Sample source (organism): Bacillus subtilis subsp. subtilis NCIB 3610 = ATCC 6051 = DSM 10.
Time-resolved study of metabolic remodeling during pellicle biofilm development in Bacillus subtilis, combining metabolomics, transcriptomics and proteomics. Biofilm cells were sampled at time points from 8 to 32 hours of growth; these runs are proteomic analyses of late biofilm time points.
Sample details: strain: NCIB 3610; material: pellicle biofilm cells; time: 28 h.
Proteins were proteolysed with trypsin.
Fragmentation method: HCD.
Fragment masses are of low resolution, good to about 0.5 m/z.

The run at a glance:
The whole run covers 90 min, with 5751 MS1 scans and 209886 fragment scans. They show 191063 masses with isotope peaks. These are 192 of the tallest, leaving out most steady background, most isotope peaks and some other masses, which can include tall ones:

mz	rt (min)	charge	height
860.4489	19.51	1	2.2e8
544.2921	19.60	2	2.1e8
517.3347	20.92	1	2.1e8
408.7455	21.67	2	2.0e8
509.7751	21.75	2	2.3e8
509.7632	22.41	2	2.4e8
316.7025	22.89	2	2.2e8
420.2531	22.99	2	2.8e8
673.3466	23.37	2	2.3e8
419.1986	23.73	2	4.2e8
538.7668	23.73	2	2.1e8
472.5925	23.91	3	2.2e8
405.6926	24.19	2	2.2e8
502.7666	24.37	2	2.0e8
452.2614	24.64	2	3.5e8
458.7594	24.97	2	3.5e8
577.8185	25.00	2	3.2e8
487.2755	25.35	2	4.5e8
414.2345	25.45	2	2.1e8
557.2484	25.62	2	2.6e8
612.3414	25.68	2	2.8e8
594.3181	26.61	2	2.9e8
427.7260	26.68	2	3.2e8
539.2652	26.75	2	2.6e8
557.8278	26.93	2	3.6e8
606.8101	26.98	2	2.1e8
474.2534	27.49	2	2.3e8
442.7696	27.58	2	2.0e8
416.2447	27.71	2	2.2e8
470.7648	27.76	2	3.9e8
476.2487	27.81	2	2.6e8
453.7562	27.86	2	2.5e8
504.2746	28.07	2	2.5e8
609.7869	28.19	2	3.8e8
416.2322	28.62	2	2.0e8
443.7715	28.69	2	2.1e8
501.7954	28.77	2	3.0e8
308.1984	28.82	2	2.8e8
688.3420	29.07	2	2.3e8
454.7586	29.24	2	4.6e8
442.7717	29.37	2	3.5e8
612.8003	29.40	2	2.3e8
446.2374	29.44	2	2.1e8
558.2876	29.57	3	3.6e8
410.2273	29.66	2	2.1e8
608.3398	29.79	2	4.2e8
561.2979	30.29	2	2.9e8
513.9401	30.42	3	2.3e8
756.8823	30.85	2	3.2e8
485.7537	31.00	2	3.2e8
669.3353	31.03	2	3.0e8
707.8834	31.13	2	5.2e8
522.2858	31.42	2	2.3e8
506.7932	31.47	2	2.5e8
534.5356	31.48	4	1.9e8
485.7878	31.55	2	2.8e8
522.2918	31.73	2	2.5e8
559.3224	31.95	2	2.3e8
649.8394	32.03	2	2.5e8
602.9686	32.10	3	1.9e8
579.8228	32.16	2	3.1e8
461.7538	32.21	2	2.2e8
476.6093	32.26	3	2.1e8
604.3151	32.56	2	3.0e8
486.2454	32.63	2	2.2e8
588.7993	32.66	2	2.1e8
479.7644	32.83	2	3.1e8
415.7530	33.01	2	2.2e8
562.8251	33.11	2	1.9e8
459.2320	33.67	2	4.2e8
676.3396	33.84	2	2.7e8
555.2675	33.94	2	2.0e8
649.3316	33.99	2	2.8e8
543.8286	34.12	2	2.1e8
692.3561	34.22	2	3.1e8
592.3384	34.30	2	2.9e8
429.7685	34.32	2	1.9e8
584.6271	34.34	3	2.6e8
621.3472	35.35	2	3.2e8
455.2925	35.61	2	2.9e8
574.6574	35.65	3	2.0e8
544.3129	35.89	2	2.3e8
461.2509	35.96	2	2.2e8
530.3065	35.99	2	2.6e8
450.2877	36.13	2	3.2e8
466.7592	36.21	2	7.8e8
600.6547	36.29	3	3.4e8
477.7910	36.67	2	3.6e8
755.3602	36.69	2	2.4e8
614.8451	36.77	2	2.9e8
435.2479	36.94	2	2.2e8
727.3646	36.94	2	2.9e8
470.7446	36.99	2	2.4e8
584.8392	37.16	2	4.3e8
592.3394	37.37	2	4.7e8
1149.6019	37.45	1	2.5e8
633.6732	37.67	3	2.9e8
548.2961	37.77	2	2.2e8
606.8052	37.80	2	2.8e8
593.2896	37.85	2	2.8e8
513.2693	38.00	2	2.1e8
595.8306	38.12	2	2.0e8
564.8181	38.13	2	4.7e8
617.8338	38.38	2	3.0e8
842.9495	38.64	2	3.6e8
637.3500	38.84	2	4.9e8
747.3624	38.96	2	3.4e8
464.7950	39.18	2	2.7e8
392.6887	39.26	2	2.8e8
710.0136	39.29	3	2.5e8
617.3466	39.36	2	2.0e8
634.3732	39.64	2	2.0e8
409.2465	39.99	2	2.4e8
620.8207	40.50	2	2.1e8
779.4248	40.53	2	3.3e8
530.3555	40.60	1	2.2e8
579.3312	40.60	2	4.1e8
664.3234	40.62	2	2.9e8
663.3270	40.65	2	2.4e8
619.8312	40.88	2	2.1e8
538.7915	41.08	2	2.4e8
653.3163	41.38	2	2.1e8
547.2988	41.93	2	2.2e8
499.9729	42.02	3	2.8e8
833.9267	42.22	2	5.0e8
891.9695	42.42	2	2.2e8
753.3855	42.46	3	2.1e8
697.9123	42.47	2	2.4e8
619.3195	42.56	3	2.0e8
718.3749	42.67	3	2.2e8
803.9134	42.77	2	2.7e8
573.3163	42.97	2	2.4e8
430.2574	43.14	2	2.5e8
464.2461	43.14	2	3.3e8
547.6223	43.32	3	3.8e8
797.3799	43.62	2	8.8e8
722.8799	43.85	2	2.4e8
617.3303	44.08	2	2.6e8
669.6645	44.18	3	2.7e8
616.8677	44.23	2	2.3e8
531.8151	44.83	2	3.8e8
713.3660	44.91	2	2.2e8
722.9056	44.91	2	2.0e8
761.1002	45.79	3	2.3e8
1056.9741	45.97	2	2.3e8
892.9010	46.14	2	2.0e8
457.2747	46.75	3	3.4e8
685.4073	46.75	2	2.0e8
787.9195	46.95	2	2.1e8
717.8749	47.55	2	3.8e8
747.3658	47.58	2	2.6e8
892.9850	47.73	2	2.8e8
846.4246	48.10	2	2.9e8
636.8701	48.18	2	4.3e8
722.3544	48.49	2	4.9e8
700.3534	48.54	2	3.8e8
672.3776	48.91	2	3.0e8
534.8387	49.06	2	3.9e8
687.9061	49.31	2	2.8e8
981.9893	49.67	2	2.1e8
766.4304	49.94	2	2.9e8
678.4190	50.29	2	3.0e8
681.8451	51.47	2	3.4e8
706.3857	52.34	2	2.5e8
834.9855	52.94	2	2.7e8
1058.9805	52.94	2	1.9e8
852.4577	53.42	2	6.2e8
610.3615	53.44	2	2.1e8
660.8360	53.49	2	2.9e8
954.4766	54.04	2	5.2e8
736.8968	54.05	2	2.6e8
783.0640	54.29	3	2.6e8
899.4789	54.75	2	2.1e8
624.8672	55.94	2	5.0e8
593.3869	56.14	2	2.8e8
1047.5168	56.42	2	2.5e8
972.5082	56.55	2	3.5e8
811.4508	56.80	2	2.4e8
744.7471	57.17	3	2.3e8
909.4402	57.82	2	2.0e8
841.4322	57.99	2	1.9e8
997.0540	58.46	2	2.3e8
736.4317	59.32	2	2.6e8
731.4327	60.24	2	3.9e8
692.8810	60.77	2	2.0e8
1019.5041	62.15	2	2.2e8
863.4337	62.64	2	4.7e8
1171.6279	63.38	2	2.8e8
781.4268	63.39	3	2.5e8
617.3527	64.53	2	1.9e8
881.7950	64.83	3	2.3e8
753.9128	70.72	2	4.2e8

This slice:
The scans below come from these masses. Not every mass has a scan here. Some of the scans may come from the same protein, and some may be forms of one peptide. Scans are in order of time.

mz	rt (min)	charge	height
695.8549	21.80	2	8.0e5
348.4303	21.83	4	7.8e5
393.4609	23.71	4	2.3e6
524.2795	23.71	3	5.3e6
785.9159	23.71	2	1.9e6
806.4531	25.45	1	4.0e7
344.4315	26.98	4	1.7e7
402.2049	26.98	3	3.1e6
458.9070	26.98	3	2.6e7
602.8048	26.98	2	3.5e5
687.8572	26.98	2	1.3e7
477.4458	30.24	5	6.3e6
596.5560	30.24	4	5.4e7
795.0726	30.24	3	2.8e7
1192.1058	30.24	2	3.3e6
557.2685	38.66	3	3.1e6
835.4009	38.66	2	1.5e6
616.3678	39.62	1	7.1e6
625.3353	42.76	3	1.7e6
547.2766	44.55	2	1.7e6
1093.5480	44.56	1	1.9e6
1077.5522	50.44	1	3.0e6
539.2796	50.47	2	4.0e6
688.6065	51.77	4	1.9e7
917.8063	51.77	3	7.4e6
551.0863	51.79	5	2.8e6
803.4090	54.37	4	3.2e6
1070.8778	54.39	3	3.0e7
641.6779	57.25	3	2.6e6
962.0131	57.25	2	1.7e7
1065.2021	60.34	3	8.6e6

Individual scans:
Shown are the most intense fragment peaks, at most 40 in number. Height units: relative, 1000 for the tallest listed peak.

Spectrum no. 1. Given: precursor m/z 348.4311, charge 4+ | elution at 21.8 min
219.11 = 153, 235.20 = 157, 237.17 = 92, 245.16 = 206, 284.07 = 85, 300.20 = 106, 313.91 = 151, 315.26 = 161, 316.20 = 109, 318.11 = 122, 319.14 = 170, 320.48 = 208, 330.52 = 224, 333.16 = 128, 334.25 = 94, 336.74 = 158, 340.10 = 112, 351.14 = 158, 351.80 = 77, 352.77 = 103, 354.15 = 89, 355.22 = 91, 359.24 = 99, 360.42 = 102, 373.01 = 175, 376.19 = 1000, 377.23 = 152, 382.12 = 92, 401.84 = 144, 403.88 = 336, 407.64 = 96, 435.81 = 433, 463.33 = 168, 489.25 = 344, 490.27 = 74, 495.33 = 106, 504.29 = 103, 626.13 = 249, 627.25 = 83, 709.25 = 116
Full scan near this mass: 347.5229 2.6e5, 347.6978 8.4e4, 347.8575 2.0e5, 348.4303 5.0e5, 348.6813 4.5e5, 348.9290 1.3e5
Match: GLNVHPM[+15.9949]HIGGSR
P(correct): 99%
From: UPF0173 metal-dependent hydrolase YtkL (ytkL, Q795U4)
Fragment ions:
ion	m/z
y(5)++ or y(2)-NH3	245.16
y(6)++	313.91
y(3)	319.14
y(4)	376.19
y(4) isotope	377.23
y(8)++	435.81
y(5)	489.25
y(5) isotope	490.27
y(9)++ or b(5)-NH3	504.29
y(6)	626.13
y(6) isotope	627.25

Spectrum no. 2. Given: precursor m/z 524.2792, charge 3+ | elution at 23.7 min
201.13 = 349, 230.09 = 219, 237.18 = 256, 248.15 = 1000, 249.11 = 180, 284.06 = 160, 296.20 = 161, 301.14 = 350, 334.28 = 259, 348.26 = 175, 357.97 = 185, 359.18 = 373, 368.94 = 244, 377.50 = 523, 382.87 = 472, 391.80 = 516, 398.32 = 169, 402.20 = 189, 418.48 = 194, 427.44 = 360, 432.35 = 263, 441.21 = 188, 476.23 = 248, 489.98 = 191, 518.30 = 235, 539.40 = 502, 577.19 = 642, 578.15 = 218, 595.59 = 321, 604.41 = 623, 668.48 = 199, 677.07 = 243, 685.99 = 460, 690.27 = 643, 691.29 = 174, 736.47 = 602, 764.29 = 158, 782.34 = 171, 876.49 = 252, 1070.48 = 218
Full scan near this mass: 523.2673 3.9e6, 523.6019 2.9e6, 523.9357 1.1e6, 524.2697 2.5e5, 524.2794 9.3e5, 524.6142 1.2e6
Match: VTYHGHSVITVETK
P(correct): 99%
From: UPF0173 metal-dependent hydrolase YtkL (ytkL, Q795U4)
Fragment ions:
ion	m/z
b(2)	201.13
y(2)	248.15
b(6)++	348.26
b(7)-H2O++	382.87
b(7)++	391.80
b(8)-H2O++	432.35
b(8)++	441.21
y(4)	476.23
p-H2O+++	518.30
b(10)-H2O++	539.40
y(5)	577.19
y(5) isotope	578.15
y(11)++	604.41
y(12)-H2O++	677.07
y(12)++	685.99
y(6)	690.27
y(6) isotope	691.29
y(13)++	736.47
b(7)-H2O	764.29
b(7)	782.34
y(8)	876.49
y(10)	1070.48

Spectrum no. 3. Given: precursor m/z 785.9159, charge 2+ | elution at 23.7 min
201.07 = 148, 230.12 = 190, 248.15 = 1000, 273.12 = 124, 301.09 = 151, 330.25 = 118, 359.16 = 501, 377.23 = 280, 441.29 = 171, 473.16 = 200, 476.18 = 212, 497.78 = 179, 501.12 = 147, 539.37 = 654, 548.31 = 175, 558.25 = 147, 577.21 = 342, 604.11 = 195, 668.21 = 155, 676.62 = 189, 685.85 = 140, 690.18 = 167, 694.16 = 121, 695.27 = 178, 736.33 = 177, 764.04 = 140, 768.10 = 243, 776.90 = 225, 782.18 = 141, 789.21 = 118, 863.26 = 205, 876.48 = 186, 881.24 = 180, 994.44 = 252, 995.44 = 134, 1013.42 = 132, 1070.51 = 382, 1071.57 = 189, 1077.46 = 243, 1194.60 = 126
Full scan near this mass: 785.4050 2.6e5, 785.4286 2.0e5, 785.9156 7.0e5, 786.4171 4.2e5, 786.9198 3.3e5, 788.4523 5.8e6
The same neutral mass as scan 2, in a different charge state and at about the same time. The peaks in common include scan 2's b(8)++, y(2), y(4), y(5), y(8), y(10), y(12)++ and y(13)++.
Match: VTYHGHSVITVETK
P(correct): 99%
From: UPF0173 metal-dependent hydrolase YtkL (ytkL, Q795U4)
Fragment ions:
ion	m/z
b(2)	201.07
y(2)-H2O	230.12
y(2)	248.15
y(3)-H2O	359.16
y(3)	377.23
b(8)++	441.29
a(4)	473.16
y(4)	476.18
b(9)++	497.78
b(4)	501.12
b(10)-H2O++	539.37
b(10)++	548.31
b(5)	558.25
y(5)	577.21
y(12)++	685.85
b(6)	695.27
y(13)++	736.33
p-H2O++	776.90
b(7)	782.18
b(8)-H2O	863.26
y(8)	876.48
b(8)	881.24
b(9)	994.44
y(9)	1013.42
y(10)	1070.51
y(10) isotope	1071.57
b(10)-H2O	1077.46
b(11)	1194.60

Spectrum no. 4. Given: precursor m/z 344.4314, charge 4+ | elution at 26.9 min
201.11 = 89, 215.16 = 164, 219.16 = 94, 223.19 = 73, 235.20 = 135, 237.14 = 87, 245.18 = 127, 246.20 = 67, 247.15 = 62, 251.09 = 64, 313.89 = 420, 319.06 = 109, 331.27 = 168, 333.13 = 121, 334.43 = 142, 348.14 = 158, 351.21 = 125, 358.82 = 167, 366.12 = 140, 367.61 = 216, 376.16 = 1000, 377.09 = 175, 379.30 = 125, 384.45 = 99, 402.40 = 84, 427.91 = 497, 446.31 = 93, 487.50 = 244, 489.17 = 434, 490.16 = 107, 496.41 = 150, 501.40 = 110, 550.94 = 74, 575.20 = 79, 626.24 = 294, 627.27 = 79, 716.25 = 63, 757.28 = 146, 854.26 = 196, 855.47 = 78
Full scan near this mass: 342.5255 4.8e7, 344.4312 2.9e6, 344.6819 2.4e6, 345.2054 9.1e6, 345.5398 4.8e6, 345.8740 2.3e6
Relative to scan 1, the neutral mass is about 16.00 Da lighter. Shared peaks include that scan's y(3), y(4), y(5), y(6) and y(6)++. Shifted by that mass, divided by the ion's charge: scan 1's y(8)++ to 427.91.
Match: GLNVHPMHIGGSR
P(correct): 99%
From: UPF0173 metal-dependent hydrolase YtkL (ytkL, Q795U4)
Fragment ions:
ion	m/z
y(6)++	313.89
y(3)	319.06
y(9)+++	331.27
b(4)-H2O or b(7)-H2O++	366.12
y(4)	376.16
y(4) isotope	377.09
y(7)++	379.30
y(11)+++	402.40
y(8)++	427.91
y(5)	489.17
y(5) isotope	490.16
y(9)++	496.41
y(6)	626.24
y(6) isotope	627.27
y(7)	757.28
y(8)	854.26

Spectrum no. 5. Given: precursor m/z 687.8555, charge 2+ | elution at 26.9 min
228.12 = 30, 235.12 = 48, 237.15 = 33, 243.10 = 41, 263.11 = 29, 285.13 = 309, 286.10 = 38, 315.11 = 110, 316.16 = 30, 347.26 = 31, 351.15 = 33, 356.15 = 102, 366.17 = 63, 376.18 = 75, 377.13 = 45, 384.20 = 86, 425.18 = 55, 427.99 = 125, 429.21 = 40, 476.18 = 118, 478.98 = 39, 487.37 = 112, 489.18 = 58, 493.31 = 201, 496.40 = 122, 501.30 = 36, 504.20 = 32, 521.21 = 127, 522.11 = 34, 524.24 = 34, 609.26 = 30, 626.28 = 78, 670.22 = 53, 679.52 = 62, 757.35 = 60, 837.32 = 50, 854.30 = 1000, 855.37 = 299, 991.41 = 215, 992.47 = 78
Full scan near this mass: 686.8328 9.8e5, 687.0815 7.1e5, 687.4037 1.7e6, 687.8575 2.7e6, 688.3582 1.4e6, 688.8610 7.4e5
The same neutral mass as scan 4, in a different charge state and at about the same time. Recurring here: that scan's y(4), y(5), y(6), y(7), y(8), y(8)++ and y(9)++.
Match: GLNVHPMHIGGSR
P(correct): 99%
From: UPF0173 metal-dependent hydrolase YtkL (ytkL, Q795U4)
Fragment ions:
ion	m/z
b(3)	285.13
a(4)	356.15
b(4)-H2O	366.17
y(4)	376.18
b(4)	384.20
y(8)++	427.99
y(9)-H2O++	487.37
y(5)	489.18
a(5)	493.31
y(9)++	496.40
b(5)-NH3	504.20
b(5)	521.21
b(5) isotope	522.11
y(6)-NH3	609.26
y(6)	626.28
y(7)	757.35
y(8)-NH3	837.32
y(8)	854.30
y(8) isotope	855.37
y(9)	991.41
y(9) isotope	992.47

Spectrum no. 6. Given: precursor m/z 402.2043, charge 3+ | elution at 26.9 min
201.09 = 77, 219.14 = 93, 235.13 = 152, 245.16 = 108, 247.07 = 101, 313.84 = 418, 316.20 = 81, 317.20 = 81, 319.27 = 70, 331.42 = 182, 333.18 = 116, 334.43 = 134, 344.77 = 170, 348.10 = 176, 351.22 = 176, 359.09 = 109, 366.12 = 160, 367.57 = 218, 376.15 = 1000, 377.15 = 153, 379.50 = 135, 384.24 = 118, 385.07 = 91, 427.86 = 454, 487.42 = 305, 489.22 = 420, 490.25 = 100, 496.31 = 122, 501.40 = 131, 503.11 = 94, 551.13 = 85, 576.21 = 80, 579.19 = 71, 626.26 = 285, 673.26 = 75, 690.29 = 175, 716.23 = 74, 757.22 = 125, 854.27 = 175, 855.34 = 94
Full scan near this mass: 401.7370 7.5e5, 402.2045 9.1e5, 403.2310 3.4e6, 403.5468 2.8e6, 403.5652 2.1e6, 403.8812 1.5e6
Against scan 5, this peptide measures about 170.11 Da lighter. The two peak together, so the shorter may have broken off the longer in the ion source. The peaks in common include scan 5's y(4), y(5), y(6), y(7), y(8), y(8)++ and y(9)++. Shifted by that mass: scan 5's b(5) to 351.22 (b(3) here).
Match: NVHPMHIGGSR
P(correct): 99%
From: UPF0173 metal-dependent hydrolase YtkL (ytkL, Q795U4)
Fragment ions:
ion	m/z
y(5)++ or y(2)-NH3	245.16
y(6)++	313.84
y(3)	319.27
y(9)+++	331.42
b(3)-H2O	333.18
b(3)	351.22
y(4)-NH3 or b(6)++	359.09
y(4)	376.15
y(4) isotope	377.15
y(7)++	379.50
y(8)++	427.86
y(9)-H2O++	487.42
y(5)	489.22
y(5) isotope	490.25
y(9)++	496.31
b(5)	579.19
y(6)	626.26
b(6)	716.23
y(7)	757.22
y(8)	854.27
y(8) isotope	855.34

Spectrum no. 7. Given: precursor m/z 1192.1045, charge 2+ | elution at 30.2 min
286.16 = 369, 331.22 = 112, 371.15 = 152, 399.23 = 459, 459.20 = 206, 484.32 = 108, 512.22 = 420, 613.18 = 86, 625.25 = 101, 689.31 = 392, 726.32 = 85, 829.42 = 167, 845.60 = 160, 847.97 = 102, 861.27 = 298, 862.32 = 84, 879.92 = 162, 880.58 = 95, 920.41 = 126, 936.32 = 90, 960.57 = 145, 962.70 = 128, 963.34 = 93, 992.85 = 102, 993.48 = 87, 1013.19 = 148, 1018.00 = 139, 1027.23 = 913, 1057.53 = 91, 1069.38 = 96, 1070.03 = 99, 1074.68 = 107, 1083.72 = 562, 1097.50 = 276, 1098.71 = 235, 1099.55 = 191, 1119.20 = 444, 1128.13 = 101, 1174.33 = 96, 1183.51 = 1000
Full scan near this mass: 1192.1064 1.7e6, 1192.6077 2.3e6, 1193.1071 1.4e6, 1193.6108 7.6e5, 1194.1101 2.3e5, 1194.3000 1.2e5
Match: ADVILLTHGHNDHVGDTEQIAK
P(correct): 99%
From: UPF0173 metal-dependent hydrolase YtkL (ytkL, Q795U4)
Fragment ions:
ion	m/z
b(3)	286.16
y(3)	331.22
a(4)	371.15
b(4)	399.23
y(4)	459.20
a(5)	484.32
b(5)	512.22
b(6)	625.25
y(6)	689.31
b(7)	726.32
y(15)++	829.42
b(16)++	847.97
y(8)	861.27
y(8) isotope	862.32
y(16)++	879.92
b(9)	920.41
y(17)++	936.32
y(9)	960.57
y(18)++	992.85
b(19)++	1027.23
b(10)	1057.53
b(20)++	1083.72
y(10)	1097.50
b(21)++	1119.20
p-H2O++	1183.51

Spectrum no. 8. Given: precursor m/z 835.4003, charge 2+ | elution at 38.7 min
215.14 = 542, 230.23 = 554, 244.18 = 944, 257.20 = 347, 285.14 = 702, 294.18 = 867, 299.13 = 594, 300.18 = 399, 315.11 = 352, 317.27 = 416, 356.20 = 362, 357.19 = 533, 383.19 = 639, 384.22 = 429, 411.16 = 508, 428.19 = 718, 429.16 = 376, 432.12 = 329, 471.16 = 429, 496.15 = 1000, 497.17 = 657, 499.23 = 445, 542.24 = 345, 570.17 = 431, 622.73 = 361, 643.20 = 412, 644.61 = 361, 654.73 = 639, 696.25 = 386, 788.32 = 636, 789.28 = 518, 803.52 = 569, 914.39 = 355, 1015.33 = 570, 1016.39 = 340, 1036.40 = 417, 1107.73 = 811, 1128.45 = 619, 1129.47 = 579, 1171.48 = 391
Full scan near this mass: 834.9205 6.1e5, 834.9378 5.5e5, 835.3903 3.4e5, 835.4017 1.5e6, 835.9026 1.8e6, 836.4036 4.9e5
Match: TIFHAGDTALFSDM[+15.9949]K
P(correct): 99%
From: UPF0173 metal-dependent hydrolase YtkL (ytkL, Q795U4)
Fragment ions:
ion	m/z
b(2)	215.14
y(2)	294.18
y(4)	496.15
b(4)	499.23
b(5)	570.17
y(5)	643.20
y(12)++	654.73
b(9)	914.39
y(11)	1171.48

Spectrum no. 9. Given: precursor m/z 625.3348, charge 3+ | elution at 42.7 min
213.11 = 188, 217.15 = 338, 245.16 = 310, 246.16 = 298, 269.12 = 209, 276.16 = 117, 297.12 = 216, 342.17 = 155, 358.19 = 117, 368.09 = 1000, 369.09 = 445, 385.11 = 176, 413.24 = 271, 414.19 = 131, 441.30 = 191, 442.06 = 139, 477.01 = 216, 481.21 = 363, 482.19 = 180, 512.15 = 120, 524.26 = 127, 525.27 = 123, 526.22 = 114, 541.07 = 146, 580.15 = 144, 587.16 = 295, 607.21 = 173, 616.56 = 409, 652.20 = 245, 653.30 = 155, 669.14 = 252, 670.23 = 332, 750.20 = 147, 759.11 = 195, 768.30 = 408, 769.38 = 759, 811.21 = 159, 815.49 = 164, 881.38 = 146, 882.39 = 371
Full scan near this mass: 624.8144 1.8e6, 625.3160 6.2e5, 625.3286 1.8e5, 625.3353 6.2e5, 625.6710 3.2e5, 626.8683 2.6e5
Match: PFLTGNSLTDIKPEDVK
P(correct): 55%
Runners-up: none of these, 45%
From: UPF0173 metal-dependent hydrolase YtkL (ytkL, Q795U4), if the peptide is right
Fragment ions:
ion	m/z
a(2)	217.15
b(2)	245.16
b(3)	358.19
b(4)-H2O	441.30
b(10)++	524.26
b(11)++	580.15
y(5)	587.16
y(14)++	759.11

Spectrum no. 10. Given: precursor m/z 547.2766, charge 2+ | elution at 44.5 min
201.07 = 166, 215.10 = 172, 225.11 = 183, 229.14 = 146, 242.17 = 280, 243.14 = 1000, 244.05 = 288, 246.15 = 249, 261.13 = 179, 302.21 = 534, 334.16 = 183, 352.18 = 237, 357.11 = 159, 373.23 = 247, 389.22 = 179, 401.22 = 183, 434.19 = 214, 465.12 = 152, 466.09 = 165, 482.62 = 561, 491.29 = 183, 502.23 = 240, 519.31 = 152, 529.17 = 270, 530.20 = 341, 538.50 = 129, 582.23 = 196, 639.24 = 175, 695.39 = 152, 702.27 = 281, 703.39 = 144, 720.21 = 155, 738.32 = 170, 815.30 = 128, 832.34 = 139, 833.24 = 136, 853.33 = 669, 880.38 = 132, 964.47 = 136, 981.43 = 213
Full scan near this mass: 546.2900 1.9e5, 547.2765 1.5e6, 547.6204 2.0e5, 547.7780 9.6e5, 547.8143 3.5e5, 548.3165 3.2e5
Match: VM[+15.9949]SVGETIEL
P(correct): 90%
From: UPF0173 metal-dependent hydrolase YtkL (ytkL, Q795U4)
Fragment ions:
ion	m/z
b(2)-H2O	229.14
y(2)-H2O	243.14
y(2)	261.13
b(3)	334.16
p-H2O++	538.50
b(7)-H2O	702.27
b(7)-H2O isotope	703.39
b(7)	720.21
b(8)-H2O	815.30

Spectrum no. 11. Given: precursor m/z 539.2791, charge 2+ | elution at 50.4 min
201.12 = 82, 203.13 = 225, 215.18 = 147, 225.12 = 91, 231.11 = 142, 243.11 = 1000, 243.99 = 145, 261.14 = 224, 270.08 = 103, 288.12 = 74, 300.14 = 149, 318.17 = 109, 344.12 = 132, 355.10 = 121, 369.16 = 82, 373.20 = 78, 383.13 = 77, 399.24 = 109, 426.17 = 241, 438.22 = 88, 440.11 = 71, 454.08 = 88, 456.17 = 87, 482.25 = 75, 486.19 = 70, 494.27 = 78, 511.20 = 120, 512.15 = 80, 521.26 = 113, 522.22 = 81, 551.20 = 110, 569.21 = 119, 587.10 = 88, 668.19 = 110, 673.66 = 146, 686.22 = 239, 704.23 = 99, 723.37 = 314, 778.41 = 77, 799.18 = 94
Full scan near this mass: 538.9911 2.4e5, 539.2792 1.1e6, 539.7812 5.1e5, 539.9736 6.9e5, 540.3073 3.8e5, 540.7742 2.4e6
Against scan 10, the neutral mass is about 16.00 Da lighter. Recurring here: that scan's y(2). Moved by the same mass: scan 10's b(3) to 318.17, b(7) to 704.23.
Match: VMSVGETIEL
P(correct): 90%
From: UPF0173 metal-dependent hydrolase YtkL (ytkL, Q795U4)
Fragment ions:
ion	m/z
a(2)	203.13
b(2)	231.11
y(2)-H2O	243.11
y(2)	261.14
b(3)-H2O	300.14
b(3)	318.17
b(4)-H2O	399.24
b(5)-H2O	456.17
b(7)-H2O	686.22
b(7)	704.23

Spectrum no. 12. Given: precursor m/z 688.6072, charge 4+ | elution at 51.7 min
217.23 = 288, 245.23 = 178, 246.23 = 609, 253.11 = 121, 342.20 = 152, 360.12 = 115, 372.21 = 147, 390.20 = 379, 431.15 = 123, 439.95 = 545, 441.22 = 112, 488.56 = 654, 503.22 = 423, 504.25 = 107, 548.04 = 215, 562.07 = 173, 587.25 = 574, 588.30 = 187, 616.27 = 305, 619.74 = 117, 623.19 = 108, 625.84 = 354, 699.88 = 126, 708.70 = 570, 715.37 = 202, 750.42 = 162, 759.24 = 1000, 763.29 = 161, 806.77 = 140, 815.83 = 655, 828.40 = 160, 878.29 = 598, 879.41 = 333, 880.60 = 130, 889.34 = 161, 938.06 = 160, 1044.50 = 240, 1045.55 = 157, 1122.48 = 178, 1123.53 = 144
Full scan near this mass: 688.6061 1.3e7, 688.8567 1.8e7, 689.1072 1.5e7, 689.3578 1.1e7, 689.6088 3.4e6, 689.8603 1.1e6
Match: DHHIIFDPFLTGNSLTDIKPEDVK
P(correct): 99%
From: UPF0173 metal-dependent hydrolase YtkL (ytkL, Q795U4)
Fragment ions:
ion	m/z
y(2)	246.23
b(2)	253.11
b(3)	390.20
b(7)++	439.95
b(8)++	488.56
b(4)	503.22
b(4) isotope	504.25
b(9)++	562.07
y(5)	587.25
b(5)	616.27
y(13)++	708.70
y(6)	715.37
y(14)++	759.24
b(6)	763.29
y(15)++	815.83
y(7)	828.40
b(7)	878.29
b(7) isotope	879.41
y(16)++	889.34
y(9)	1044.50
y(9) isotope	1045.55
b(9)	1122.48
b(9) isotope	1123.53

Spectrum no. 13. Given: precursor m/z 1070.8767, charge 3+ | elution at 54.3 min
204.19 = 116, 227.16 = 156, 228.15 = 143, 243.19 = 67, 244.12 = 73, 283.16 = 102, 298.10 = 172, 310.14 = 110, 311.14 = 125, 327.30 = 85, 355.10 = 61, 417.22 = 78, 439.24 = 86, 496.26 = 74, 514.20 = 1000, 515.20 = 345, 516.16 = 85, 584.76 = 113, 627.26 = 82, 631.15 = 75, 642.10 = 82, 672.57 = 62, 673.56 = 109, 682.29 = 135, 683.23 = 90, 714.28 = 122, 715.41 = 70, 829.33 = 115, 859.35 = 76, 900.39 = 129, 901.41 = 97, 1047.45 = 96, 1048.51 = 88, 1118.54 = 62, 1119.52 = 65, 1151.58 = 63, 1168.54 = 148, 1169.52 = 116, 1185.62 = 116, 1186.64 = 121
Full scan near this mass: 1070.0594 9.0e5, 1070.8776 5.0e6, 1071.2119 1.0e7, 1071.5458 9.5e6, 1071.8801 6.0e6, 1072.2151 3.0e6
Match: QVVPVHYNTFPVIEQDPEAFADSLPGGVGK
P(correct): 99%
From: UPF0173 metal-dependent hydrolase YtkL (ytkL, Q795U4)
Fragment ions:
ion	m/z
y(2)	204.19
b(3)-NH3	310.14
b(3)	327.30
y(5)	417.22
y(6)-H2O	496.26
y(6)	514.20
y(6) isotope	515.20
y(7)	627.26
b(11)++ or b(6)-H2O	642.10
y(8)	714.28
y(8) isotope	715.41
y(9)	829.33
y(17)++	859.35
y(10)	900.39
y(11)	1047.45
y(12)	1118.54
b(10)-NH3	1168.54
b(10)-NH3 isotope	1169.52
b(10)	1185.62

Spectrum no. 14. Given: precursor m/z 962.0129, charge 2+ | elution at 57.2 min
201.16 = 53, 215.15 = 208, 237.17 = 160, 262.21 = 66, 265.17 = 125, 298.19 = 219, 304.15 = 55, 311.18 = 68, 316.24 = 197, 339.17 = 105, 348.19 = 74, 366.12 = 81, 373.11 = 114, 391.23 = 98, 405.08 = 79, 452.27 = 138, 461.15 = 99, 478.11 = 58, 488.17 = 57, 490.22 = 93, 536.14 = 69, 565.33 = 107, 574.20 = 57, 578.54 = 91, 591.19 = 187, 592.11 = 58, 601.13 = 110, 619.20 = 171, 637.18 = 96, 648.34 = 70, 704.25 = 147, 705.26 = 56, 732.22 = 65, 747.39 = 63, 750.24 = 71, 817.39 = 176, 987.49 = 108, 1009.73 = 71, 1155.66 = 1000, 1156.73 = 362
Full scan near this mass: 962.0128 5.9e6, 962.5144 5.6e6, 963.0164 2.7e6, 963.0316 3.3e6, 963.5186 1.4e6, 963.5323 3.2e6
Match: TITYTGMPAGILLTVEDK
P(correct): 99%
From: UPF0173 metal-dependent hydrolase YtkL (ytkL, Q795U4)
Fragment ions:
ion	m/z
b(2)	215.15
y(2)	262.21
b(3)-H2O	298.19
b(3)	316.24
y(3)-H2O	373.11
y(3)	391.23
b(4)-H2O	461.15
y(4)	490.22
y(5)-NH3	574.20
y(11)++	578.54
y(5)	591.19
y(5) isotope	592.11
b(6)-H2O	619.20
b(6)	637.18
y(6)	704.25
y(6) isotope	705.26
b(7)-H2O	750.24
y(7)	817.39
y(9)	987.49
y(11)	1155.66
y(11) isotope	1156.73

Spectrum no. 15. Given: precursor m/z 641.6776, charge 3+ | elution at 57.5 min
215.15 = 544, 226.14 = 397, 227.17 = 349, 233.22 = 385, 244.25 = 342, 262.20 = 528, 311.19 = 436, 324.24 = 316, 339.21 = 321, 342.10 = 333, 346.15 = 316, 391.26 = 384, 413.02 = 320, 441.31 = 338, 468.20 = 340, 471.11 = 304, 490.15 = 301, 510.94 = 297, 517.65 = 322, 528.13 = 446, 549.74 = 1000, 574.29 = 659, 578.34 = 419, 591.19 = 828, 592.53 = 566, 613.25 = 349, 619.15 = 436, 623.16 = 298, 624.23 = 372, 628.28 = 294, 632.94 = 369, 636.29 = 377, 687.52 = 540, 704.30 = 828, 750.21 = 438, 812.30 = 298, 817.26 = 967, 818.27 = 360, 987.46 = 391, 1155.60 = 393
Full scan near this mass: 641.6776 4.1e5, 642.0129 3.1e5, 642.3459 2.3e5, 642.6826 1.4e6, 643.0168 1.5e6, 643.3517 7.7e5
The same neutral mass as scan 14, at another charge and at about the same time. Recurring here: that scan's y(3), y(4), y(5), y(6), y(7), y(9), y(11) and y(11)++.
Match: TITYTGMPAGILLTVEDK
P(correct): 99%
From: UPF0173 metal-dependent hydrolase YtkL (ytkL, Q795U4)
Fragment ions:
ion	m/z
b(2)	215.15
y(2)	262.20
y(3)	391.26
y(4)	490.15
y(11)++	578.34
y(5)	591.19
y(6)	704.30
y(7)	817.26
y(7) isotope	818.27
y(9)	987.46
y(11)	1155.60

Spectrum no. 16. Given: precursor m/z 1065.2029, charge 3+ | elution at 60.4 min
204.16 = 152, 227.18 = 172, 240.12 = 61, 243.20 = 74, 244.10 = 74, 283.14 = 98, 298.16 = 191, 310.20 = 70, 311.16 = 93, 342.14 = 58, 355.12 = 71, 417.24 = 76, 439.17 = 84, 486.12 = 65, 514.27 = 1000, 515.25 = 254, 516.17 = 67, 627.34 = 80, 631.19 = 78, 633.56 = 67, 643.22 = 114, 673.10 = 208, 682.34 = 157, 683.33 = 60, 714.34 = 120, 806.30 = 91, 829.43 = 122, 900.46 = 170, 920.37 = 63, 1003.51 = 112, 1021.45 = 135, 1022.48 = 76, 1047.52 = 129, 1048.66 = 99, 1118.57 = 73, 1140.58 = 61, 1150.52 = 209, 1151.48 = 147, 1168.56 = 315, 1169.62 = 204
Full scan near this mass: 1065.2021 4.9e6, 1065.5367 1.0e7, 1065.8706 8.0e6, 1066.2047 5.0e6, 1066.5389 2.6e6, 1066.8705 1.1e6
Against scan 13, this peptide measures about 17.02 Da lighter. The peaks in common include that scan's y(5), y(6), y(7), y(8), y(9), y(10), y(11) and y(12). Shifted by that mass: that scan's b(3) to 310.20, b(10) to 1168.56.
Match: [-17.0265]-QVVPVHYNTFPVIEQDPEAFADSLPGGVGK
P(correct): 99%
From: UPF0173 metal-dependent hydrolase YtkL (ytkL, Q795U4)
Fragment ions:
ion	m/z
y(2)	204.16
b(3)	310.20
y(4)-H2O	342.14
y(5)	417.24
y(6)	514.27
y(6) isotope	515.25
y(7)	627.34
b(11)++	633.56
b(6)	643.22
y(14)++	673.10
y(8)	714.34
b(7)	806.30
y(9)	829.43
y(10)	900.46
b(8)	920.37
b(9)-H2O	1003.51
b(9)	1021.45
b(9) isotope	1022.48
y(11)	1047.52
y(11) isotope	1048.66
y(12)	1118.57
a(10)	1140.58
b(10)-H2O	1150.52
b(10)	1168.56
b(10) isotope	1169.62

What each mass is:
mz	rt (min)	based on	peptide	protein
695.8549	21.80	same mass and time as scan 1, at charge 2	GLNVHPM[+15.9949]HIGGSR	ytkL
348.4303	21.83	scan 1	GLNVHPM[+15.9949]HIGGSR	ytkL
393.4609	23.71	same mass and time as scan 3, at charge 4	VTYHGHSVITVETK	ytkL
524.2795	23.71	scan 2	VTYHGHSVITVETK	ytkL
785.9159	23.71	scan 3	VTYHGHSVITVETK	ytkL
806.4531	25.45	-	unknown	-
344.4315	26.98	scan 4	GLNVHPMHIGGSR	ytkL
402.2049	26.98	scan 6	NVHPMHIGGSR	ytkL
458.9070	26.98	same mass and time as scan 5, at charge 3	GLNVHPMHIGGSR	ytkL
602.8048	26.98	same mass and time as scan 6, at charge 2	NVHPMHIGGSR	ytkL
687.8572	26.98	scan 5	GLNVHPMHIGGSR	ytkL
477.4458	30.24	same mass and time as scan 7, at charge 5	ADVILLTHGHNDHVGDTEQIAK	ytkL
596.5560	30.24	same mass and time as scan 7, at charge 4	ADVILLTHGHNDHVGDTEQIAK	ytkL
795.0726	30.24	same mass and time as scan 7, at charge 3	ADVILLTHGHNDHVGDTEQIAK	ytkL
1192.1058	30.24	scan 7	ADVILLTHGHNDHVGDTEQIAK	ytkL
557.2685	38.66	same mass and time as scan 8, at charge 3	TIFHAGDTALFSDM[+15.9949]K	ytkL
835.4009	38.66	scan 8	TIFHAGDTALFSDM[+15.9949]K	ytkL
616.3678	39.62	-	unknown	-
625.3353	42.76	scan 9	PFLTGNSLTDIKPEDVK (uncertain)	ytkL, if the peptide is right
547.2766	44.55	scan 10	VM[+15.9949]SVGETIEL	ytkL
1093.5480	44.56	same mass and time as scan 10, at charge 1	VM[+15.9949]SVGETIEL	ytkL
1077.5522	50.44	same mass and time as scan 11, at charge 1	VMSVGETIEL	ytkL
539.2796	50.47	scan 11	VMSVGETIEL	ytkL
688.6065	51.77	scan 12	DHHIIFDPFLTGNSLTDIKPEDVK	ytkL
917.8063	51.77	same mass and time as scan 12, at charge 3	DHHIIFDPFLTGNSLTDIKPEDVK	ytkL
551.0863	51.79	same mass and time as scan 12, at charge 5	DHHIIFDPFLTGNSLTDIKPEDVK	ytkL
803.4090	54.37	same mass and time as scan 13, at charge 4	QVVPVHYNTFPVIEQDPEAFADSLPGGVGK	ytkL
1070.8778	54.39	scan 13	QVVPVHYNTFPVIEQDPEAFADSLPGGVGK	ytkL
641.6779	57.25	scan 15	TITYTGMPAGILLTVEDK	ytkL
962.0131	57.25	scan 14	TITYTGMPAGILLTVEDK	ytkL
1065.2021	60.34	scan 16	[-17.0265]-QVVPVHYNTFPVIEQDPEAFADSLPGGVGK	ytkL

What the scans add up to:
- Scans 1, 2, 3, 4, 5, 6, 7, 8, 10, 11, 12, 13, 14, 15 and 16: 9 peptides of UPF0173 metal-dependent hydrolase YtkL (ytkL, Q795U4). These scans cover residues 3-62, 82-94, 119-151 and 188-227 of its 227 residues. Scan 9 may belong here too.